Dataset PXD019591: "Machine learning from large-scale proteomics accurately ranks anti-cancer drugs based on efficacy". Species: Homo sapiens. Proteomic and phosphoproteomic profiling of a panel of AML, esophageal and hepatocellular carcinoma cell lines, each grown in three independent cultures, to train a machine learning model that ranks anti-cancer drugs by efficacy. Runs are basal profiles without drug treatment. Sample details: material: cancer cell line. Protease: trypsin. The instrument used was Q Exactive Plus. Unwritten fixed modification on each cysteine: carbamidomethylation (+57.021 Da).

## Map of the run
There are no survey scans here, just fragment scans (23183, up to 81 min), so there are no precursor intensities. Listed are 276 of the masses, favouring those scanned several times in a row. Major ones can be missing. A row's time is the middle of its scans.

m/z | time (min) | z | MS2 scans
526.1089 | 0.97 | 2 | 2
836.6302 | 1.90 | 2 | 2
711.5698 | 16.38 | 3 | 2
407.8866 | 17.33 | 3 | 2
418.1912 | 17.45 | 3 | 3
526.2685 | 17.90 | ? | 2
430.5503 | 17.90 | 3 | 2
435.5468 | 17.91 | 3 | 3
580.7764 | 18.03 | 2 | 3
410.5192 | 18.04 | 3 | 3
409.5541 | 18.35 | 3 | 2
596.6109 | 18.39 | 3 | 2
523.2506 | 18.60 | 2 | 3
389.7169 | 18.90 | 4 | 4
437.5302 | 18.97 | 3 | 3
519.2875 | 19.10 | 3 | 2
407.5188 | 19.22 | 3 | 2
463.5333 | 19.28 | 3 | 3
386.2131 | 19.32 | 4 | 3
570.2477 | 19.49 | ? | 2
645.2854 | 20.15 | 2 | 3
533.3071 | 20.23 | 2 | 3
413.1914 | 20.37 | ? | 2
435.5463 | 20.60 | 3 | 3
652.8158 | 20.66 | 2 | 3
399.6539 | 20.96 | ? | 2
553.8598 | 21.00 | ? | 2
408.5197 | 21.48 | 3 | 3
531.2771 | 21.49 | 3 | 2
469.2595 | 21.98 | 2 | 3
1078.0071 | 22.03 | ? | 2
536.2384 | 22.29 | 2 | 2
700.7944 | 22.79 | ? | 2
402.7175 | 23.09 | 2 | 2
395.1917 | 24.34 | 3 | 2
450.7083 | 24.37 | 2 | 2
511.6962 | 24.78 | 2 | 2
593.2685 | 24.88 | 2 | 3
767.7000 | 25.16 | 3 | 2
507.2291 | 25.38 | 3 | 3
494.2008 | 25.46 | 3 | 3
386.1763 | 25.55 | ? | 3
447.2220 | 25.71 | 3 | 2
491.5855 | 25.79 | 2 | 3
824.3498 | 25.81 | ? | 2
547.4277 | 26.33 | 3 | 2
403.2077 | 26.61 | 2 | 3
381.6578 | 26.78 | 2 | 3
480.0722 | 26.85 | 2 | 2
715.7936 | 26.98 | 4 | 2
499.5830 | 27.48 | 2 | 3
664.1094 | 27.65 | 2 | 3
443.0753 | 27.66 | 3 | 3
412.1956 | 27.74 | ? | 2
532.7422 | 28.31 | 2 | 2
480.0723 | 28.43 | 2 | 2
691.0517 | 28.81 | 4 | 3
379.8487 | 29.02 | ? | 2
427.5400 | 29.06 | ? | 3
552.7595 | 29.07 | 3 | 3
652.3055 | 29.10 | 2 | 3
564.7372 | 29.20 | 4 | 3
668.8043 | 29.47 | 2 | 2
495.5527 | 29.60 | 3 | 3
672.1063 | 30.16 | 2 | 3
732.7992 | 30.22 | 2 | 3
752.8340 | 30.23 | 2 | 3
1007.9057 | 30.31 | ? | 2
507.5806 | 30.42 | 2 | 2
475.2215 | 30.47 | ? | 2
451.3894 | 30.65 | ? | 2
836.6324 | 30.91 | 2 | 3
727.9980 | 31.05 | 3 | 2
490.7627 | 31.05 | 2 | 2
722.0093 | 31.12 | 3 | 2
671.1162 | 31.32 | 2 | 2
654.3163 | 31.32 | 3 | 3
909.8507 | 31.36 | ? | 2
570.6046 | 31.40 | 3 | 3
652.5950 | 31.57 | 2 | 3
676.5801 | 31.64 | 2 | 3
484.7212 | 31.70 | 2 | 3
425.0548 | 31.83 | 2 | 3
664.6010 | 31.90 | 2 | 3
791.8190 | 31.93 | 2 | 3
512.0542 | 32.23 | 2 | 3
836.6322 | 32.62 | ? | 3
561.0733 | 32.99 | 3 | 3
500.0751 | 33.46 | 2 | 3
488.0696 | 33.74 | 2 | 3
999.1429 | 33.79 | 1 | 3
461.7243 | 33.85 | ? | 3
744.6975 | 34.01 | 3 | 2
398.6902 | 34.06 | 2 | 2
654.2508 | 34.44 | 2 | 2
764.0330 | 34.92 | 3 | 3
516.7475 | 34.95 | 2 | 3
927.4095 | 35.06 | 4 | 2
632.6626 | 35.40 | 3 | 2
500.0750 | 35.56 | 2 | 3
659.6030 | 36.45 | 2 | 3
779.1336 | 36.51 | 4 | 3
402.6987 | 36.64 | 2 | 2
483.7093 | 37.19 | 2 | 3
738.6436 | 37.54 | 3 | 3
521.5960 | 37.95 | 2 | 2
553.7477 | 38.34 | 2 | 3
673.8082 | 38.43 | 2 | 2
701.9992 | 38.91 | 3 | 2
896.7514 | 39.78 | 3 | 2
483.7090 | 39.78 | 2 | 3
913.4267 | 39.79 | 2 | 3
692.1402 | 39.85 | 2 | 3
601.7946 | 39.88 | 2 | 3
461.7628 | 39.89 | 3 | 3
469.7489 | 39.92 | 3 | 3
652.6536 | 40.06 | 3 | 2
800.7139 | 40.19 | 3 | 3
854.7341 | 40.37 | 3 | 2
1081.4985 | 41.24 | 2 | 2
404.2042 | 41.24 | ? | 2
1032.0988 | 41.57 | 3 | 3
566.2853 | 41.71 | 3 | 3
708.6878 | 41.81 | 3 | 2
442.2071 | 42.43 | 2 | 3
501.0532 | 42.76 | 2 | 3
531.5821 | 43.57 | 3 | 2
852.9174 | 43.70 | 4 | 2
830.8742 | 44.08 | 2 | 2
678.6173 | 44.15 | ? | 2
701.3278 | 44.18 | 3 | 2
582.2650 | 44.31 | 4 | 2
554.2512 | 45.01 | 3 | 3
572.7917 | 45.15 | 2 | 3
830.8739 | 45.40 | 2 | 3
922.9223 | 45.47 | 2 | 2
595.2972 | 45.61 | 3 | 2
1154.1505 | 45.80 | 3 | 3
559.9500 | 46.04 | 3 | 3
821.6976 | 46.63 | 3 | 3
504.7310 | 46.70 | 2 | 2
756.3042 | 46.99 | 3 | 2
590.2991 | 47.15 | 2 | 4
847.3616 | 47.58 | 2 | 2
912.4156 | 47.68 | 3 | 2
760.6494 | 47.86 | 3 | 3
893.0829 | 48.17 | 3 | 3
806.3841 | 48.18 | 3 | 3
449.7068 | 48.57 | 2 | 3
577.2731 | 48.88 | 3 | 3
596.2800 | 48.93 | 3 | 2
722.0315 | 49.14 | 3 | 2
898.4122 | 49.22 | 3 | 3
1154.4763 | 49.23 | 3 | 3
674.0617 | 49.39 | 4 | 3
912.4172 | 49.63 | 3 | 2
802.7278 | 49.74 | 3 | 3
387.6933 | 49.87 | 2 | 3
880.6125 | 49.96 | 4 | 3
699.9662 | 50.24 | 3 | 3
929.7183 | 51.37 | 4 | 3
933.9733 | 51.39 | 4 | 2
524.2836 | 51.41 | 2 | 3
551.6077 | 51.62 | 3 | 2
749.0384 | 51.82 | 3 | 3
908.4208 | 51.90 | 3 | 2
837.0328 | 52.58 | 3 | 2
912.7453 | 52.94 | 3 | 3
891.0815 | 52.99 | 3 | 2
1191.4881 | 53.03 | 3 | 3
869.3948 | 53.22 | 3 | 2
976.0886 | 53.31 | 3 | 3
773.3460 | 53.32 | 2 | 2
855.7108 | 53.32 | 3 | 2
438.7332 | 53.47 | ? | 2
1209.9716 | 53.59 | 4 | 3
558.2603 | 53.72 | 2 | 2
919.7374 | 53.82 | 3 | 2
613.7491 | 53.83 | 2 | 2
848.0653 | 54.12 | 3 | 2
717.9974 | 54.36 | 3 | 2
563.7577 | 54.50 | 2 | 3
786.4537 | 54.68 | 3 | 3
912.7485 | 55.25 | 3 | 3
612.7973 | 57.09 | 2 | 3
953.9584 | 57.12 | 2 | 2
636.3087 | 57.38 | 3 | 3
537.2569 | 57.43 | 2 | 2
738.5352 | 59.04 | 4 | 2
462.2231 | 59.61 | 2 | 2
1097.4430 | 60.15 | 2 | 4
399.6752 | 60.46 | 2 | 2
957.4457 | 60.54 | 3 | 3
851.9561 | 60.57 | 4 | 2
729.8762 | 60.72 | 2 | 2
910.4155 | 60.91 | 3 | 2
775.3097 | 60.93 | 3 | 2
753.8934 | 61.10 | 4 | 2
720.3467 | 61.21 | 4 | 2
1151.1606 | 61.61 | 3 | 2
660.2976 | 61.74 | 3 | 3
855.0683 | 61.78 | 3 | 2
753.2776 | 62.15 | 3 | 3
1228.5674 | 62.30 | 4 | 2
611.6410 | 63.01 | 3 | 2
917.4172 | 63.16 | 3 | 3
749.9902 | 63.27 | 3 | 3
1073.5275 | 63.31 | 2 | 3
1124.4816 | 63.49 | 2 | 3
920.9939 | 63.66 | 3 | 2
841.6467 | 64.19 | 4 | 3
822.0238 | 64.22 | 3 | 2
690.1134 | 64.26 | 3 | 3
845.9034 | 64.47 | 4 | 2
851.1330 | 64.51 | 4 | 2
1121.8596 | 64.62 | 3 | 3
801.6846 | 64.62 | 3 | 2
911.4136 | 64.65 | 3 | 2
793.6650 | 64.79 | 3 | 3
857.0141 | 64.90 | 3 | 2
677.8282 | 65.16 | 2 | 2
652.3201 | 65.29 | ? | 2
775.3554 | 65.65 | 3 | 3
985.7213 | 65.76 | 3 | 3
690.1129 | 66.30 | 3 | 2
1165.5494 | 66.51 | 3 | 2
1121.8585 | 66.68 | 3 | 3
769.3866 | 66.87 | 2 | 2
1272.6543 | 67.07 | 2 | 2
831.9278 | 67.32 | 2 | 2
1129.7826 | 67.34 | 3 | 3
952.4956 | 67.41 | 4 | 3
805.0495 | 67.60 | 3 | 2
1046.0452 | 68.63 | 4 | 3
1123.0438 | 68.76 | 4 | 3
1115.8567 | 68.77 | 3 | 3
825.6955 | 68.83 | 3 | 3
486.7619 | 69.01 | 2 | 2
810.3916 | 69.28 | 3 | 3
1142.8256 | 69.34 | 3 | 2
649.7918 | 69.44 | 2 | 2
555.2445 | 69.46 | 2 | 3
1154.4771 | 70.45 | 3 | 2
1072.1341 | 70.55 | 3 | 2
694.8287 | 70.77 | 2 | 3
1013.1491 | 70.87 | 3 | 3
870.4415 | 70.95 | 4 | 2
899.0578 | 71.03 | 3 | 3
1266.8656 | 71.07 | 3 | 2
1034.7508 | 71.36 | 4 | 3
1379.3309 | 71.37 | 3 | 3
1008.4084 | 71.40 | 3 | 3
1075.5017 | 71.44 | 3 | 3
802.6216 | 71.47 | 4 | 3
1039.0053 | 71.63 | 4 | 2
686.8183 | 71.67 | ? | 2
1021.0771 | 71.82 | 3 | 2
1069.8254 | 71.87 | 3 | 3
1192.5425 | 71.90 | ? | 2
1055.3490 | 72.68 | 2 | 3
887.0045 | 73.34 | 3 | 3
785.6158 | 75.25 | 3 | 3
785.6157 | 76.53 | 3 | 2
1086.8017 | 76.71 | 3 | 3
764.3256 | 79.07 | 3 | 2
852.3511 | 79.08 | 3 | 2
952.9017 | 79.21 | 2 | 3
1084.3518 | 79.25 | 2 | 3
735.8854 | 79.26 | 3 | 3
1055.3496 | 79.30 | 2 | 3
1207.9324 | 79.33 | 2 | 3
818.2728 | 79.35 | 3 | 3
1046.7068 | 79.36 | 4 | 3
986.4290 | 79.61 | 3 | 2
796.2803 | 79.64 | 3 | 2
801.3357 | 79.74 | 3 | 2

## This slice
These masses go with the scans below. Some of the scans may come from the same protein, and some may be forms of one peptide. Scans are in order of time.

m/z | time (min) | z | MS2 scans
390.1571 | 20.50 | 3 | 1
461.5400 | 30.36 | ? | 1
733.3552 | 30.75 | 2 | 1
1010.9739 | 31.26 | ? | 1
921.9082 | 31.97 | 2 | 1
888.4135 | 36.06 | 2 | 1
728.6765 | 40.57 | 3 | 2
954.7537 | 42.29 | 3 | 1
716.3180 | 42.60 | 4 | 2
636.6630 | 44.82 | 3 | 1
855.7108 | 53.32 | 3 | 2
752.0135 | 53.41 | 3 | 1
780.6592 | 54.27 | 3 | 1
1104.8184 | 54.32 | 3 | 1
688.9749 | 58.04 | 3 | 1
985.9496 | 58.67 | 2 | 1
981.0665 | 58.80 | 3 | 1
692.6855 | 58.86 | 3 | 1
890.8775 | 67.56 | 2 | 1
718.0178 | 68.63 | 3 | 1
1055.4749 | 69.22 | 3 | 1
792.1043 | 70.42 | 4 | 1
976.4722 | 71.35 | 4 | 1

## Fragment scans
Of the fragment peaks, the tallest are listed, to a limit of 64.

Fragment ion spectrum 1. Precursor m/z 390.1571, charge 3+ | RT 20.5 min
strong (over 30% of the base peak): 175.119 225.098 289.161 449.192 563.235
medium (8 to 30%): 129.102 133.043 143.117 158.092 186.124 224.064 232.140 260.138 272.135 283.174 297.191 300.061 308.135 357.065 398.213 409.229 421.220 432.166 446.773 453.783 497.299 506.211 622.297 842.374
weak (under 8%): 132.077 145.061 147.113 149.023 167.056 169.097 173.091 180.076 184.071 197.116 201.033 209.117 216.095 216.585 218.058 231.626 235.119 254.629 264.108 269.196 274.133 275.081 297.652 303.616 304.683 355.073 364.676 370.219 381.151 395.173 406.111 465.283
Suggested sequence: SHT[+79.9663]LSGGCGGR
Chance of being right: 80%
Lower-ranked matches: SHTLS[+79.9663]GGCGGR, probability 10%; S[+79.9663]HTLSGGCGGR, probability 5%
From: Insulin receptor substrate 2 (IRS2, Q9Y4H2)
Matched peaks (top candidate): 289.161 (y3), 225.098 (b2), 175.119 (y1), 449.192 (y4), 563.235 (y6), 308.135 (b3-H3PO4), 158.092 (y1-NH3), 133.043 (C(cam) immonium), 506.211 (y5), 232.140 (y2), 421.220 (b4-H3PO4), 622.297 (b7-H3PO4), 272.135 (y3-NH3), 432.166 (y4-NH3), 216.585 (y4-NH3^2), 406.111 (b3), 254.629 (b5-H3PO4^2), 145.061 (internal SG), 275.081 (internal GGC), 303.616 (b5^2), 218.058 (internal GC)

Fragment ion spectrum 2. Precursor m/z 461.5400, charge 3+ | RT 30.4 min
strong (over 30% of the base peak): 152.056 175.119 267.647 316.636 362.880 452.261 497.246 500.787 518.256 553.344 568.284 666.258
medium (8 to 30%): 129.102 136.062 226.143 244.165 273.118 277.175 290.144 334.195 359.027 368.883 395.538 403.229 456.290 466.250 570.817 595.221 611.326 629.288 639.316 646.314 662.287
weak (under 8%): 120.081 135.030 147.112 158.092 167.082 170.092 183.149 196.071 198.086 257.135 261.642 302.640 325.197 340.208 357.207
Suggested sequence: RVS[+79.9663]GDAAQDLDR
Chance of being right: 99%
From: Insulin receptor substrate 2 (IRS2, Q9Y4H2)
Matched peaks: 175.119 (y1), 666.258 (b6), 497.246 (b5-H3PO4), 518.256 (y4), 568.284 (b6-H3PO4), 629.288 (y5-NH3), 595.221 (b5), 403.229 (y3), 646.314 (y5), 639.316 (b7-H3PO4), 290.144 (y2), 273.118 (y2-NH3), 158.092 (y1-NH3), 325.197 (b3-H3PO4), 120.081 (b2-NH3^2)

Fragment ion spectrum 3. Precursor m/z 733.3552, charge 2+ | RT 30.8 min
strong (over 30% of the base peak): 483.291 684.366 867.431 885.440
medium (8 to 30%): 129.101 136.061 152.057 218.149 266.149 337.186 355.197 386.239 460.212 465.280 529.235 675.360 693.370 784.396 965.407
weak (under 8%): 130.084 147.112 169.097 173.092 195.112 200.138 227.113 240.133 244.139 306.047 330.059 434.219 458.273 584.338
Suggested sequence: SRTDS[+79.9663]LAATPPAAK
Chance of being right: 98%
From: Insulin receptor substrate 2 (IRS2, Q9Y4H2)
Matched peaks: 684.366 (precursor-H3PO4^2), 483.291 (y5), 885.440 (b9-H3PO4), 965.407 (b9-H2O), 460.212 (b4), 129.101 (y1-H2O), 355.197 (y8-NH3^2), 386.239 (y4), 784.396 (b8-H3PO4), 266.149 (internal PPA), 529.235 (b5-H3PO4), 337.186 (internal PPAA), 218.149 (y2), 147.112 (y1), 584.338 (y6), 130.084 (y1-NH3), 173.092 (internal AT), 240.133 (internal PAA), 195.112 (internal PP), 227.113 (b2-NH3), 169.097 (internal PA), 200.138 (y2-H2O), 244.139 (b2)

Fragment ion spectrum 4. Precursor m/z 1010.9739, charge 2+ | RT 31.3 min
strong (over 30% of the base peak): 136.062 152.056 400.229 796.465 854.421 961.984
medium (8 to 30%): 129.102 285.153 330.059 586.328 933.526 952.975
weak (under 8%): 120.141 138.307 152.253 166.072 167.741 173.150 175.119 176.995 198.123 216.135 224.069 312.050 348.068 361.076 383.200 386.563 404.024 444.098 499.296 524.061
Suggested sequence: SKSQSSGSS[+79.9663]ATHPISVPGAR
Chance of being right: 20%
Lower-ranked matches: SKSQSSGSSAT[+79.9663]HPISVPGAR, probability 20%; SKS[+79.9663]QSSGSSATHPISVPGAR, probability 15%; SKSQSSGS[+79.9663]SATHPISVPGAR, probability 15%; anything else, probability 30%
From: Insulin receptor substrate 2 (IRS2, Q9Y4H2), if the peptide is right
Matched peaks (top candidate): 961.984 (precursor-H3PO4^2), 796.465 (y8), 854.421 (y18-H3PO4^2), 400.229 (y4), 586.328 (y6), 933.526 (y9), 285.153 (b3-H2O), 499.296 (y5), 175.119 (y1), 198.123 (b2-H2O), 216.135 (b2), 383.200 (y4-NH3)

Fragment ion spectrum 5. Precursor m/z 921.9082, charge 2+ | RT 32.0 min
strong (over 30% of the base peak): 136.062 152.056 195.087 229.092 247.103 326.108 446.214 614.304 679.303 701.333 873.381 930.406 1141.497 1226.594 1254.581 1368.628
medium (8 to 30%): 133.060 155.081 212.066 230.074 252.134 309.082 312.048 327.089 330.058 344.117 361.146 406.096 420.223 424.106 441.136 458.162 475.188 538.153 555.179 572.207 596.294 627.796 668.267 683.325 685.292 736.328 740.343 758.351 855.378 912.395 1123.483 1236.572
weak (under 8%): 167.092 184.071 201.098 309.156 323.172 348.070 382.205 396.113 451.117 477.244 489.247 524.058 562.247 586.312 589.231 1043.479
Suggested sequence: HGPPGPASGDGPNLNNNNN
Chance of being right: 99%
From: Insulin receptor substrate 2 (IRS2, Q9Y4H2)
Matched peaks: 873.381 (b10), 1254.581 (b14), 1141.497 (b13), 614.304 (b7), 229.092 (y2-H2O), 930.406 (b11), 1368.628 (b15), 446.214 (b5), 701.333 (b8), 1226.594 (a14), 247.103 (y2), 195.087 (b2), 458.162 (y4-NH3), 1236.572 (b14-H2O), 683.325 (b8-H2O), 596.294 (b7-H2O), 572.207 (y5-NH3), 1123.483 (b13-H2O), 627.796 (b14^2), 855.378 (b10-H2O), 252.134 (internal GPP), 344.117 (y3-NH3), 361.146 (y3), 912.395 (b11-H2O), 758.351 (b9), 230.074 (y2-NH3), 420.223 (internal PPGPA), 475.188 (y4), 740.343 (b9-H2O), 155.081 (internal GP), 685.292 (y6-NH3), 133.060 (y1), 562.247 (b13-H2O^2), 586.312 (a7), 589.231 (y5), 309.156 (internal GPPG), 167.092 (a2), 323.172 (internal PGPA), 382.205 (internal GPNL)

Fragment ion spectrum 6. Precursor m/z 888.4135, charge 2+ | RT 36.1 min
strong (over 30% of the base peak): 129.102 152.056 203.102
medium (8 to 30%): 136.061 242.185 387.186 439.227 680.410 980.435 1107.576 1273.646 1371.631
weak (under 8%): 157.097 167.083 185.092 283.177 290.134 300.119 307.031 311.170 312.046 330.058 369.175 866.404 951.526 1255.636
Suggested sequence: LKPGGVGAPSSSS[+79.9663]PSPSPS
Chance of being right: 65%
Lower-ranked matches: LKPGGVGAPSSS[+79.9663]SPSPSPS, probability 20%; anything else, probability 15%
From: Symplekin (SYMPK, Q92797), if the peptide is right
Matched peaks (top candidate): 203.102 (y2), 129.102 (internal GV-CO), 387.186 (y4), 680.410 (b8), 1107.576 (b13-H3PO4), 1371.631 (b15-H2O), 439.227 (internal PGGVGA), 242.185 (b2), 185.092 (y2-H2O), 951.526 (b11), 311.170 (internal PGGV), 369.175 (y4-H2O), 290.134 (y3), 157.097 (internal GV), 283.177 (internal KPG)

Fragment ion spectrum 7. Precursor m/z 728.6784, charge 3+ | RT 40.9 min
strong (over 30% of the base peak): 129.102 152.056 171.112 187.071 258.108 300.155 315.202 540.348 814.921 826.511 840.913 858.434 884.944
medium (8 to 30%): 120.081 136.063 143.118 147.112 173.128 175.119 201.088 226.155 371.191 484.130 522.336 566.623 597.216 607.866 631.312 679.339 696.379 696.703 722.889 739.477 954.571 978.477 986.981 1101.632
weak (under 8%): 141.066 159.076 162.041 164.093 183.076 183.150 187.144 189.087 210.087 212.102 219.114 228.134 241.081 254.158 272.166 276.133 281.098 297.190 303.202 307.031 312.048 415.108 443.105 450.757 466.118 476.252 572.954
Suggested sequence: LGEASS[+79.9663]DDDLFQSAKPKPAK
Chance of being right: 85%
Lower-ranked matches: LGEAS[+79.9663]SDDDLFQSAKPKPAK, probability 10%
From: WASH complex subunit 2A (WASHC2A, Q641Q2) (or a close relative)
Matched peaks (top candidate): 858.434 (y16-H3PO4^2), 171.112 (b2), 315.202 (y3), 129.102 (y1-H2O), 540.348 (y5), 826.511 (y8), 258.108 (internal GEA), 814.921 (y15-H3PO4^2), 300.155 (b3), 120.081 (F immonium), 954.571 (y9), 1101.632 (y10), 722.889 (y13^2), 147.112 (y1), 143.118 (a2), 371.191 (b4), 986.981 (y19-H3PO4^2), 739.477 (y7), 607.866 (y11^2), 297.190 (y3-H2O)

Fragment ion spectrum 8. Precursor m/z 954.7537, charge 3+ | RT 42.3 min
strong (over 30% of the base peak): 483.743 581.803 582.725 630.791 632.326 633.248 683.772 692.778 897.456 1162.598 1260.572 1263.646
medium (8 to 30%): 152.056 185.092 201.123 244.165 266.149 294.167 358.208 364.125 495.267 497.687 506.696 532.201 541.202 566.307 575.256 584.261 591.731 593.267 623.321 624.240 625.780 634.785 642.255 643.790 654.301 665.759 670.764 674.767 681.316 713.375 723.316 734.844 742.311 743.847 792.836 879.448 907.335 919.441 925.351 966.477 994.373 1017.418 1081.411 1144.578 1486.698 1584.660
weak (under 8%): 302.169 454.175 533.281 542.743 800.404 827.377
Suggested sequence: RHS[+79.9663]SETFSSTTTVTPVS[+79.9663]PSFAHNPK
Chance of being right: 50%
Lower-ranked matches: RHSS[+79.9663]ETFSSTTTVTPVS[+79.9663]PSFAHNPK, probability 40%; RHSSET[+79.9663]FSSTTTVTPVS[+79.9663]PSFAHNPK, probability 5%
From: Insulin receptor substrate 2 (IRS2, Q9Y4H2)
Matched peaks (top candidate): 1162.598 (y11-H3PO4), 581.803 (y11-H3PO4^2), 897.456 (y8), 483.743 (y9-H3PO4^2), 1260.572 (y11), 630.791 (y11^2), 1263.646 (y12-H3PO4), 692.778 (b12-H2O^2), 632.326 (y12-H3PO4^2), 244.165 (y2), 966.477 (y9-H3PO4), 591.731 (b10-H2O^2), 506.696 (b8^2), 742.311 (b13-H2O^2), 1584.660 (b14-H2O), 294.167 (b2), 497.687 (b8-H2O^2), 642.255 (b11-H2O^2), 681.316 (y12^2), 654.301 (internal PSFAHN), 566.307 (y5), 925.351 (b7), 358.208 (y3), 994.373 (b8-H2O), 713.375 (y6), 1081.411 (b9-H2O), 185.092 (internal PS), 541.202 (b9-H2O^2), 495.267 (y4), 364.125 (internal PVS[+79.9663]), 201.123 (internal TV), 792.836 (b14-H2O^2), 879.448 (y8-H2O), 533.281 (y10-H3PO4^2), 800.404 (y7), 302.169 (internal TTV), 454.175 (b7-H2O^2), 827.377 (b7-H3PO4)

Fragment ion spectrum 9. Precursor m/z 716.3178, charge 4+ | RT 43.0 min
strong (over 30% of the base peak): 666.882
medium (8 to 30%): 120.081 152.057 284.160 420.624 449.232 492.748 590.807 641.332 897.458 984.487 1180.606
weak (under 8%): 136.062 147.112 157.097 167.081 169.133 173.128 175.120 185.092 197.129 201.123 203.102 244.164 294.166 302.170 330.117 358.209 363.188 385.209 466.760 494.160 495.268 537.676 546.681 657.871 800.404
Suggested sequence: RHS[+79.9663]S[+79.9663]ETFSSTTTVTPVSPSFAHNPK
Chance of being right: 50%
Lower-ranked matches: RHS[+79.9663]SETFS[+79.9663]STTTVTPVSPSFAHNPK, probability 10%; RHS[+79.9663]SET[+79.9663]FSSTTTVTPVSPSFAHNPK, probability 5%; RHSS[+79.9663]ETFS[+79.9663]STTTVTPVSPSFAHNPK, probability 5%; anything else, probability 30%
From: Insulin receptor substrate 2 (IRS2, Q9Y4H2), if the peptide is right
Matched peaks (top candidate): 1180.606 (y11), 897.458 (y8), 590.807 (y11^2), 984.487 (y9), 449.232 (y8^2), 120.081 (F immonium), 420.624 (b6-H2O^2), 492.748 (y9^2), 284.160 (internal PVS), 641.332 (y12^2), 537.676 (b8-H2O^2), 169.133 (internal PV-CO), 294.166 (b2), 244.164 (y2), 201.123 (internal TV), 185.092 (internal SP), 800.404 (y7), 358.209 (y3), 197.129 (internal PV), 495.268 (y4), 363.188 (b3-H3PO4), 173.128 (internal TV-CO), 546.681 (b8^2), 157.097 (internal SP-CO), 494.160 (b7-H2O^2), 385.209 (internal TPVS), 203.102 (internal TT), 147.112 (y1), 330.117 (b5-H3PO4^2), 167.081 (internal SP-H2O), 302.170 (internal TTV)

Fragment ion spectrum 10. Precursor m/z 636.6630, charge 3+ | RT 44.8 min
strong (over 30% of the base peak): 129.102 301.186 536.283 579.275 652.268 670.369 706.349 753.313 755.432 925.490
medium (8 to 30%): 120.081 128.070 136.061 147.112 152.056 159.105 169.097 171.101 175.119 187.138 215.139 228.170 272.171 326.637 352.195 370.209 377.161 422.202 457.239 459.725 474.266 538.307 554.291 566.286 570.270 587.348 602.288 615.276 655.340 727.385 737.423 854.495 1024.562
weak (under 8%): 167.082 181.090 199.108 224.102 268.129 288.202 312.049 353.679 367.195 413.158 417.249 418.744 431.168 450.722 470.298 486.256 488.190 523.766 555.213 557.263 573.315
Suggested sequence: VKLESPTVSTLTPSS[+79.9663]PGK
Chance of being right: 95%
From: Pyrroline-5-carboxylate reductase 2 (PYCR2, Q96C36)
Matched peaks: 652.268 (y6), 129.102 (y1-H2O), 753.313 (y7), 755.432 (b7), 301.186 (y3), 370.209 (y4-H3PO4), 737.423 (b7-H2O), 326.637 (y6^2), 554.291 (y6-H3PO4), 1024.562 (b10-H2O), 854.495 (b8), 228.170 (b2), 655.340 (y7-H3PO4), 457.239 (y5-H3PO4), 147.112 (y1), 377.161 (y7^2), 486.256 (internal PTVST), 418.744 (b8-H2O^2), 470.298 (b4), 555.213 (y5)

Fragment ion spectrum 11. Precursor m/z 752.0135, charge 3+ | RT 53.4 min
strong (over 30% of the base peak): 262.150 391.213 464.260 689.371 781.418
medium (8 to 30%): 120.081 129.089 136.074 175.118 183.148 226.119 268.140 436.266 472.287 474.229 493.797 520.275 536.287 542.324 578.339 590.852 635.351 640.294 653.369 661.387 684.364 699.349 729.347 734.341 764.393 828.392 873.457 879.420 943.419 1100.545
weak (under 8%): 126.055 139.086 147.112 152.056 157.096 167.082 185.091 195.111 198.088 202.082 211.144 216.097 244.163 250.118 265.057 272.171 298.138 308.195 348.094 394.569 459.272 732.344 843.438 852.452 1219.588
Suggested sequence: [-17.0265]-QRPVPQPSS[+79.9663]ASLDEYTLM[+15.9949]R
Chance of being right: 60%
Lower-ranked matches: [-17.0265]-QRPVPQPSSAS[+79.9663]LDEYTLM[+15.9949]R, probability 35%
From: Insulin receptor substrate 2 (IRS2, Q9Y4H2)
Matched peaks (top candidate): 689.371 (b6), 464.260 (b4), 879.420 (y7-CH4SO), 943.419 (y7), 1100.545 (b11-H3PO4), 436.266 (a4), 536.287 (y4), 764.393 (y6-CH4SO), 699.349 (y5), 175.118 (y1), 635.351 (y5-CH4SO), 268.140 (b2), 828.392 (y6), 472.287 (y4-CH4SO), 136.074 (Y immonium), 873.457 (b8), 729.347 (b14-H3PO4^2), 734.341 (y13-H3PO4^2)

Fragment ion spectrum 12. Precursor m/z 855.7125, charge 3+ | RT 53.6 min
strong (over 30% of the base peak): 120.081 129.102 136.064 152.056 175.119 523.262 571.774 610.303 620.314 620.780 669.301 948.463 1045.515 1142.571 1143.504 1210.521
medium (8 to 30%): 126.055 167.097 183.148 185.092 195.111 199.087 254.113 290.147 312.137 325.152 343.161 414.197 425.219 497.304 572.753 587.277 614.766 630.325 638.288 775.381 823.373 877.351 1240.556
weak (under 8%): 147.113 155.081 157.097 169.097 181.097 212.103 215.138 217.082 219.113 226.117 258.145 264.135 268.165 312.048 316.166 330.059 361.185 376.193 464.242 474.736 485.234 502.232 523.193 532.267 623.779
Suggested sequence: IPMT[+79.9663]PTSSFVSPPPPTAS[+79.9663]PHSNR
Chance of being right: 45%
Lower-ranked matches: IPMTPTSSFVS[+79.9663]PPPPTAS[+79.9663]PHSNR, probability 10%; IPMTPTS[+79.9663]SFVSPPPPTAS[+79.9663]PHSNR, probability 10%; IPMT[+79.9663]PTSSFVSPPPPT[+79.9663]ASPHSNR, probability 10%; anything else, probability 25%
From: Interferon regulatory factor 2-binding protein 2 (IRF2BP2, Q7Z5L9), if the peptide is right
Matched peaks (top candidate): 523.262 (y10-H3PO4^2), 669.301 (y12^2), 1045.515 (y10-H3PO4), 620.314 (y12-H3PO4^2), 610.303 (y5), 1210.521 (b11-H2O), 120.081 (F immonium), 1143.504 (y10), 620.780 (y11^2), 1142.571 (y11-H3PO4), 948.463 (y9-H3PO4), 175.119 (y1), 1240.556 (y11), 877.351 (b8-H2O), 185.092 (internal SP), 425.219 (b4-H3PO4), 183.148 (a2), 195.111 (internal PP), 157.097 (internal SP-CO), 474.736 (y9-H3PO4^2), 523.193 (b4), 376.193 (y3)

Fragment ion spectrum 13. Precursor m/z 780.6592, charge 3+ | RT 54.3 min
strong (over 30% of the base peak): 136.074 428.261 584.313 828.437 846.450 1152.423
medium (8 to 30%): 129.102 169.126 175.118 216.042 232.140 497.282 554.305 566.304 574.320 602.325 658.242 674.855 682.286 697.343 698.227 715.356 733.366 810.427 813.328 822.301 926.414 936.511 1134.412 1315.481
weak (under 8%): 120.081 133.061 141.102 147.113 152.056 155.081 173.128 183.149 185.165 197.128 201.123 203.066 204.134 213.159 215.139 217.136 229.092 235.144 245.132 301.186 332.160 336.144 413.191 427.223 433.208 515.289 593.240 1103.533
Suggested sequence: APYTCGGDSDQYVLMSS[+79.9663]PVGR
Chance of being right: 80%
Lower-ranked matches: APYTCGGDSDQYVLMS[+79.9663]SPVGR, probability 20%
From: Insulin receptor substrate 2 (IRS2, Q9Y4H2)
Matched peaks (top candidate): 136.074 (Y immonium), 1152.423 (b11), 428.261 (y4), 828.437 (y8-H3PO4), 584.313 (y6-H3PO4), 715.356 (y7-H3PO4), 926.414 (y8), 813.328 (y7), 822.301 (b8), 1315.481 (b12), 232.140 (y2), 1134.412 (b11-H2O), 497.282 (y5-H3PO4), 682.286 (y6), 175.118 (y1), 217.136 (internal LM-CO), 593.240 (b5), 332.160 (b3), 433.208 (b4), 141.102 (a2), 185.165 (internal VL-CO), 197.128 (internal PV), 245.132 (internal LM), 203.066 (internal DS), 213.159 (internal VL)

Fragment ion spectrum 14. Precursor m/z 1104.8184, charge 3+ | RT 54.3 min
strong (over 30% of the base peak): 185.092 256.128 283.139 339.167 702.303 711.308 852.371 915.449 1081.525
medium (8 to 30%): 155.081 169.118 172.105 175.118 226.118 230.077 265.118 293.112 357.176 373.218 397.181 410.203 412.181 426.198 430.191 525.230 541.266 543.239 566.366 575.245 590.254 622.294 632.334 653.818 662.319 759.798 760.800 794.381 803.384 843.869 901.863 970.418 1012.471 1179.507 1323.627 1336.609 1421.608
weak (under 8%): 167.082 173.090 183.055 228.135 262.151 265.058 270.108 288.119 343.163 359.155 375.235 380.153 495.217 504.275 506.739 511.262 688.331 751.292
Suggested sequence: [+42.0106]-AAATADPGAGNPQPGDSSGGGAGGGLPS[+79.9663]PGEQELSR
Chance of being right: 90%
From: Ran-binding protein 10 (RANBP10, Q6VN20)
Matched peaks: 1081.525 (y10-H3PO4), 283.139 (internal QPG), 915.449 (y8), 185.092 (b2), 339.167 (b4-H2O), 256.128 (b3), 410.203 (b5-H2O), 226.118 (internal PQ), 590.254 (y10^2), 1179.507 (y10), 357.176 (b4), 397.181 (internal GNPQ), 175.118 (y1), 1336.609 (y30-H3PO4^2), 155.081 (internal PG), 525.230 (b6-H2O), 412.181 (internal PGEQ), 632.334 (y5), 541.266 (y10-H3PO4^2), 543.239 (b6), 167.082 (b2-H2O), 228.135 (a3), 359.155 (internal ATAD), 265.058 (internal PS[+79.9663]), 270.108 (internal DPG), 375.235 (y3), 173.090 (internal AT), 288.119 (internal TAD), 262.151 (y2), 495.217 (internal PQPGD), 504.275 (y4)

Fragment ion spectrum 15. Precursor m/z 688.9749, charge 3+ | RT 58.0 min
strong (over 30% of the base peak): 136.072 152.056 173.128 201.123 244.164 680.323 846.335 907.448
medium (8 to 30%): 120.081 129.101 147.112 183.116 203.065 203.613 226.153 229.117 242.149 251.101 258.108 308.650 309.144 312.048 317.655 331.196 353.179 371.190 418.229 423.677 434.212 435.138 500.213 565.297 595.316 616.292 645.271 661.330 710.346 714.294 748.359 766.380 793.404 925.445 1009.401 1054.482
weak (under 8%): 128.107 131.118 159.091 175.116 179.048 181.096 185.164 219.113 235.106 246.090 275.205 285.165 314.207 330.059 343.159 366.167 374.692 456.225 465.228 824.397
Suggested sequence: QRS[+79.9663]PLSDYMNLDFSSPK
Chance of being right: 95%
From: Insulin receptor substrate 2 (IRS2, Q9Y4H2)
Matched peaks: 907.448 (y8), 680.323 (y6), 244.164 (y2), 565.297 (y5), 793.404 (y7), 331.196 (y3), 129.101 (y1-H2O), 1009.401 (b8-H2O), 645.271 (b5-NH3), 418.229 (y4), 147.112 (y1), 120.081 (F immonium), 435.138 (b3-NH3), 766.380 (b7-H3PO4), 423.677 (b7-H2O^2), 226.153 (y2-H2O), 465.228 (b8-H3PO4^2), 343.159 (internal NLD), 366.167 (b6-H2O^2), 285.165 (b2)

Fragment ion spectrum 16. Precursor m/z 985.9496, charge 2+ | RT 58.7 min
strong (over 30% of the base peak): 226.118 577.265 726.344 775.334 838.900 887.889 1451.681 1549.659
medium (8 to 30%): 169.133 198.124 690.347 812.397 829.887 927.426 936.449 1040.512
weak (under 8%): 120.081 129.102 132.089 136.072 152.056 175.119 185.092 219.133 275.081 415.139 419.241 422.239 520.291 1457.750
Suggested sequence: PVPQPSS[+79.9663]ASLDEYTLMR
Chance of being right: 45%
Lower-ranked matches: PVPQPS[+79.9663]SASLDEYTLMR, probability 25%; PVPQPSSAS[+79.9663]LDEYTLMR, probability 25%
From: Insulin receptor substrate 2 (IRS2, Q9Y4H2)
Matched peaks (top candidate): 1451.681 (y13-H3PO4), 838.900 (y15-H3PO4^2), 726.344 (y13-H3PO4^2), 226.118 (internal PQ), 887.889 (y15^2), 1549.659 (y13), 775.334 (y13^2), 812.397 (y6), 927.426 (y7), 198.124 (internal PQ-CO), 169.133 (a2), 1040.512 (y8), 422.239 (b4), 520.291 (y4), 175.119 (y1), 419.241 (y3), 185.092 (internal PS)

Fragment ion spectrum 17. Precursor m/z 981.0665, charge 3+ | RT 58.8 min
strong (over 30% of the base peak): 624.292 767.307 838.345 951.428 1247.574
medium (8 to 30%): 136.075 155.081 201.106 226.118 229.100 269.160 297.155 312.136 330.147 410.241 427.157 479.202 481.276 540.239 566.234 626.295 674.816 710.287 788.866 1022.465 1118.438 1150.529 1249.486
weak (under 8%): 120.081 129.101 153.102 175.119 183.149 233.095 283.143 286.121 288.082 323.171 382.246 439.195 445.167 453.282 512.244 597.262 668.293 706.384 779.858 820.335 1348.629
Suggested sequence: SSSS[+79.9663]NLGADDGYMPMTPGAALAGSGSGSCR
Chance of being right: 25%
Lower-ranked matches: S[+79.9663]SSSNLGADDGYMPMTPGAALAGSGSGSCR, probability 25%; SSS[+79.9663]SNLGADDGYMPMTPGAALAGSGSGSCR, probability 15%; SS[+79.9663]SSNLGADDGYMPMTPGAALAGSGSGSCR, probability 15%; anything else, probability 20%
From: Insulin receptor substrate 2 (IRS2, Q9Y4H2)
Matched peaks (top candidate): 767.307 (y8), 838.345 (y9), 1247.574 (y14), 624.292 (y14^2), 951.428 (y10), 297.155 (internal PGAA), 1022.465 (y11), 226.118 (internal PGA), 710.287 (y7), 330.147 (internal PMT), 229.100 (internal MP), 410.241 (internal PGAAL), 479.202 (y4), 674.816 (y15^2), 1150.529 (y13), 136.075 (Y immonium), 155.081 (internal PG), 566.234 (y5), 201.106 (internal MP-CO), 481.276 (internal PGAALA), 312.136 (internal PMT-H2O), 788.866 (y17^2), 1348.629 (y15), 779.858 (y17-H2O^2), 175.119 (y1), 820.335 (y9-H2O), 233.095 (internal MT), 445.167 (b5-H3PO4), 288.082 (internal DDG)

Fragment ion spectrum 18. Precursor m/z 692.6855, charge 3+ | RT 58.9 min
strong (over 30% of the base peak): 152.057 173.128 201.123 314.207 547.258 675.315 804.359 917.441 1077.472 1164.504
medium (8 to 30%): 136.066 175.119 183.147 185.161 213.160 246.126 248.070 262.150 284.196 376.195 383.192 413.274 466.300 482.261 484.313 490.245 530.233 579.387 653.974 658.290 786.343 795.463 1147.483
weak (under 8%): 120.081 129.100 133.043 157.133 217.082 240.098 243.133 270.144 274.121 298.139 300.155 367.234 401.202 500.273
Suggested sequence: TVLVALDTVSCLEQGNNSR
Chance of being right: 99%
From: Chromosome-associated kinesin KIF4A (KIF4A, O95239) (or a close relative)
Matched peaks: 173.128 (a2), 1164.504 (y10), 804.359 (y7), 675.315 (y6), 547.258 (y5), 201.123 (b2), 314.207 (b3), 917.441 (y8), 1077.472 (y9), 658.290 (y6-NH3), 786.343 (y7-H2O), 1147.483 (y10-NH3), 466.300 (b5-H2O), 213.160 (internal VL), 413.274 (b4), 175.119 (y1), 284.196 (internal LVA), 262.150 (y2), 795.463 (b8-H2O), 376.195 (y3), 484.313 (b5), 248.070 (internal SC), 246.126 (internal CL-CO), 579.387 (b6-H2O), 530.233 (y5-NH3), 300.155 (internal ALD), 133.043 (C(cam) immonium), 401.202 (internal ALDT), 217.082 (internal DT), 243.133 (internal LE), 274.121 (internal CL)

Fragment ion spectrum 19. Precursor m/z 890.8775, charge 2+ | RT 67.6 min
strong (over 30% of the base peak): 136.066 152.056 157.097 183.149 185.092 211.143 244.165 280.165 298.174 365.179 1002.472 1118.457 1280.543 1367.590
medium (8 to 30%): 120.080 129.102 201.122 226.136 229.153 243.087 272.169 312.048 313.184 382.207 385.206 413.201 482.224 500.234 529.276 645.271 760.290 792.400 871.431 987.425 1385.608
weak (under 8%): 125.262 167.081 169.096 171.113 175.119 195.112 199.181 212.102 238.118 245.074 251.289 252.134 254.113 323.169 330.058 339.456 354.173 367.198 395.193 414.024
Suggested sequence: SPLSDYMNLDFSS[+79.9663]PK
Chance of being right: 95%
From: Insulin receptor substrate 2 (IRS2, Q9Y4H2)
Matched peaks: 185.092 (b2), 157.097 (a2), 280.165 (b3-H2O), 298.174 (b3), 1118.457 (y9), 244.165 (y2), 183.149 (internal PL-CO), 211.143 (internal PL), 987.425 (y8), 482.224 (b5-H2O), 413.201 (internal PLSD), 760.290 (y6), 129.102 (y1-H2O), 120.080 (F immonium), 385.206 (b4), 500.234 (b5), 1385.608 (y12-H3PO4), 313.184 (y3-H3PO4), 201.122 (internal LS), 167.081 (b2-H2O), 367.198 (b4-H2O)

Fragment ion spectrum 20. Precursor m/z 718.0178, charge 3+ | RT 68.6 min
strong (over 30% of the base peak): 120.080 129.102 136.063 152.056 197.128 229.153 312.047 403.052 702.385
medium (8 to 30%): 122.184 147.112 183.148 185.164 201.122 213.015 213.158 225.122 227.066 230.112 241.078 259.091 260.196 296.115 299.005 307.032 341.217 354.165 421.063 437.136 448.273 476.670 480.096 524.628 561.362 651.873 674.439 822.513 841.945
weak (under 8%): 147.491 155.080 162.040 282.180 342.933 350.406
Suggested sequence: [-17.0265]-QLEES[+79.9663]VSEKEQQLLSTLK
Chance of being right: 85%
Lower-ranked matches: anything else, probability 15%
From: Chromosome-associated kinesin KIF4A (KIF4A, O95239)
Matched peaks: 702.385 (y12^2), 129.102 (y1-H2O), 197.128 (a2), 561.362 (y5), 225.122 (b2), 354.165 (b3), 674.439 (y6), 147.112 (y1), 448.273 (y4), 260.196 (y2)

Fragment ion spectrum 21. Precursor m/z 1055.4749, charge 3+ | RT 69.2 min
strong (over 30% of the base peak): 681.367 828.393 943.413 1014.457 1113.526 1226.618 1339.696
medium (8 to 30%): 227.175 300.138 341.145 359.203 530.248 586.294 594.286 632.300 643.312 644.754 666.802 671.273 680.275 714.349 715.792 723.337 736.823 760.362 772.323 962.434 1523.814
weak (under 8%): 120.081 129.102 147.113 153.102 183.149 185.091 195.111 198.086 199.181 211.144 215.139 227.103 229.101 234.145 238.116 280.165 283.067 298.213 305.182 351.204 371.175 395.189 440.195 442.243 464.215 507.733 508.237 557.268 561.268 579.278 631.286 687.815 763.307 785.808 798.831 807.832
Suggested sequence: TT[+79.9663]PPEAAQNGQS[+79.9663]PMAALILVADNAGGSHASK
Chance of being right: 85%
Lower-ranked matches: T[+79.9663]TPPEAAQNGQS[+79.9663]PMAALILVADNAGGSHASK, probability 15%
From: Interferon regulatory factor 2-binding protein 2 (IRF2BP2, Q7Z5L9)
Matched peaks (top candidate): 1014.457 (y11), 1113.526 (y12), 1226.618 (y13), 943.413 (y10), 1339.696 (y14), 828.393 (y9), 643.312 (y7), 714.349 (y8), 594.286 (internal PPEAAQ), 300.138 (internal PMA), 227.175 (internal LI), 586.294 (y6), 1523.814 (y16), 442.243 (y4), 579.278 (b6-H3PO4), 234.145 (y2), 129.102 (y1-H2O), 185.091 (b2-H3PO4), 508.237 (b5-H3PO4), 557.268 (y12^2), 395.189 (internal PPEA), 229.101 (internal PM), 298.213 (internal ALI), 371.175 (internal PMAA), 507.733 (y11^2), 147.113 (y1), 305.182 (y3), 283.067 (b2), 227.103 (internal PE), 195.111 (internal PP), 199.181 (internal LI-CO)

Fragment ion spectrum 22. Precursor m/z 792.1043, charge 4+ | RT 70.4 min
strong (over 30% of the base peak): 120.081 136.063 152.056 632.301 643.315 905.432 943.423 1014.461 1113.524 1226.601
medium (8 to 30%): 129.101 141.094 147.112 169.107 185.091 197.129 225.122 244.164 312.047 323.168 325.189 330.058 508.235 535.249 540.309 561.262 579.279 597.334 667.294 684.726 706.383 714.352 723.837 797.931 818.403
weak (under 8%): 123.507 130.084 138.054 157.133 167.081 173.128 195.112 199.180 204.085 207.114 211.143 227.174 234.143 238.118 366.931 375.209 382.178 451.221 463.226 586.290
Suggested sequence: TT[+79.9663]PPEAAQNGQS[+79.9663]PMAALILVADNAGGSHASK picked at isotope +1
Chance of being right: 50%
Lower-ranked matches: T[+79.9663]T[+79.9663]PPEAAQN[+0.9840]GQSPMAALILVADNAGGSHASK, probability 30%; T[+79.9663]TPPEAAQNGQS[+79.9663]PMAALILVADNAGGSHASK picked at isotope +1, probability 10%; anything else, probability 10%
From: Interferon regulatory factor 2-binding protein 2 (IRF2BP2, Q7Z5L9)
Matched peaks (top candidate): 1014.461 (y11), 943.423 (y10), 1113.524 (y12), 1226.601 (y13), 643.315 (y7), 129.101 (y1-H2O), 508.235 (b5-H3PO4), 797.931 (y17^2), 579.279 (b6-H3PO4), 185.091 (b2-H3PO4), 714.352 (y8), 147.112 (y1), 586.290 (y6), 234.143 (y2), 130.084 (y1-NH3)

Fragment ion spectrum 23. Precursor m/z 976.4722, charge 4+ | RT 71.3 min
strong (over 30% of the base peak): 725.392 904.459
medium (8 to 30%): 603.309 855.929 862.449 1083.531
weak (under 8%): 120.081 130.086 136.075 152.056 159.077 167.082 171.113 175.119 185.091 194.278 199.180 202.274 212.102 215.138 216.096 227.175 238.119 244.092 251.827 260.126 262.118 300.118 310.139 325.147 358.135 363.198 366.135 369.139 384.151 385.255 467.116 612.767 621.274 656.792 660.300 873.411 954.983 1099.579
Suggested sequence: LLPNGDYLNVS[+79.9663]PSDAVTTGTPPDFFSAALHPGGEPLR
Chance of being right: 50%
Lower-ranked matches: LLPNGDYLNVSPS[+79.9663]DAVTTGTPPDFFSAALHPGGEPLR, probability 15%; LLPNGDYLNVSPSDAVT[+79.9663]TGTPPDFFSAALHPGGEPLR, probability 10%; LLPNGDYLNVSPSDAVTT[+79.9663]GTPPDFFSAALHPGGEPLR, probability 5%; anything else, probability 20%
From: Insulin receptor substrate 2 (IRS2, Q9Y4H2)
Matched peaks (top candidate): 904.459 (y17^2), 725.392 (y7), 862.449 (y8), 855.929 (y16^2), 603.309 (y17^3), 385.255 (y3), 384.151 (internal PNGD), 1099.579 (b10), 660.300 (internal PNGDYL), 185.091 (internal PS), 954.983 (y18^2), 467.116 (internal S[+79.9663]PSD), 310.139 (internal PPD), 120.081 (F immonium), 244.092 (internal GGE), 300.118 (internal PSD), 175.119 (y1), 212.102 (internal PN), 171.113 (internal AV), 363.198 (y7^2), 227.175 (b2), 199.180 (a2), 159.077 (internal TG), 136.075 (Y immonium), 260.126 (internal TTG), 167.082 (internal PS-H2O)

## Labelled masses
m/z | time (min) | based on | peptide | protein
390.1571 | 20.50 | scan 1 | SHT[+79.9663]LSGGCGGR (site uncertain) | IRS2
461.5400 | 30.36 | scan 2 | RVS[+79.9663]GDAAQDLDR | IRS2
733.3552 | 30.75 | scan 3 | SRTDS[+79.9663]LAATPPAAK | IRS2
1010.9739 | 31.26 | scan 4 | SKSQSSGSS[+79.9663]ATHPISVPGAR (only a guess) | IRS2, if the peptide is right
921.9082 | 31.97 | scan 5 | HGPPGPASGDGPNLNNNNN | IRS2
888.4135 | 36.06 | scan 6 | LKPGGVGAPSSSS[+79.9663]PSPSPS (uncertain) | SYMPK, if the peptide is right
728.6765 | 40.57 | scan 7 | LGEASS[+79.9663]DDDLFQSAKPKPAK (site uncertain) | WASHC2A (or a close relative)
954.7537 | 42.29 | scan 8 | RHS[+79.9663]SETFSSTTTVTPVS[+79.9663]PSFAHNPK (site uncertain) | IRS2
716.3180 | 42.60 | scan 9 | RHS[+79.9663]S[+79.9663]ETFSSTTTVTPVSPSFAHNPK (only a guess) | IRS2, if the peptide is right
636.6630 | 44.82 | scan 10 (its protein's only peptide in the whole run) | VKLESPTVSTLTPSS[+79.9663]PGK | PYCR2 (rests on one peptide)
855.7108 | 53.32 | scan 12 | IPMT[+79.9663]PTSSFVSPPPPTAS[+79.9663]PHSNR (only a guess) | IRF2BP2, if the peptide is right
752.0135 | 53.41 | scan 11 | [-17.0265]-QRPVPQPSS[+79.9663]ASLDEYTLM[+15.9949]R (site uncertain) | IRS2
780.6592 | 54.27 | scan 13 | APYTCGGDSDQYVLMSS[+79.9663]PVGR (site uncertain) | IRS2
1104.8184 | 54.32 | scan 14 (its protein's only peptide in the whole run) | [+42.0106]-AAATADPGAGNPQPGDSSGGGAGGGLPS[+79.9663]PGEQELSR | RANBP10 (rests on one peptide)
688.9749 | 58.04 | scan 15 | QRS[+79.9663]PLSDYMNLDFSSPK | IRS2
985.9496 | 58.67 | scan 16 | PVPQPSS[+79.9663]ASLDEYTLMR (site uncertain) | IRS2
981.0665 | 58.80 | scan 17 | SSSS[+79.9663]NLGADDGYMPMTPGAALAGSGSGSCR (site uncertain) | IRS2
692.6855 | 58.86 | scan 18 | TVLVALDTVSCLEQGNNSR | KIF4A (or a close relative)
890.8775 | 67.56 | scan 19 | SPLSDYMNLDFSS[+79.9663]PK | IRS2
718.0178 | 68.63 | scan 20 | [-17.0265]-QLEES[+79.9663]VSEKEQQLLSTLK | KIF4A
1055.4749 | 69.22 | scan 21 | TT[+79.9663]PPEAAQNGQS[+79.9663]PMAALILVADNAGGSHASK (site uncertain) | IRF2BP2
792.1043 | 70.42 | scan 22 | TT[+79.9663]PPEAAQNGQS[+79.9663]PMAALILVADNAGGSHASK picked at isotope +1 (modification uncertain) | IRF2BP2
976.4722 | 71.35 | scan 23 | LLPNGDYLNVS[+79.9663]PSDAVTTGTPPDFFSAALHPGGEPLR (site uncertain) | IRS2

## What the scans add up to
- Scans 1, 2, 3, 5, 8, 11, 13, 15, 16, 17, 19 and 23: 12 peptides of Insulin receptor substrate 2 (IRS2, Q9Y4H2). These scans cover residues 7-25, 342-355, 402-412, 558-569, 584-602, 642-671, 760-796, 812-832, 971-987 and 1146-1170 of its 1338 residues. Scans 4 and 9 may belong here too.
- Scans 18 and 20: 2 peptides of Chromosome-associated kinesin KIF4A (KIF4A, O95239). These scans cover residues 180-198 and 947-964 of its 1232 residues. 1 of the peptides could also come from a close relative.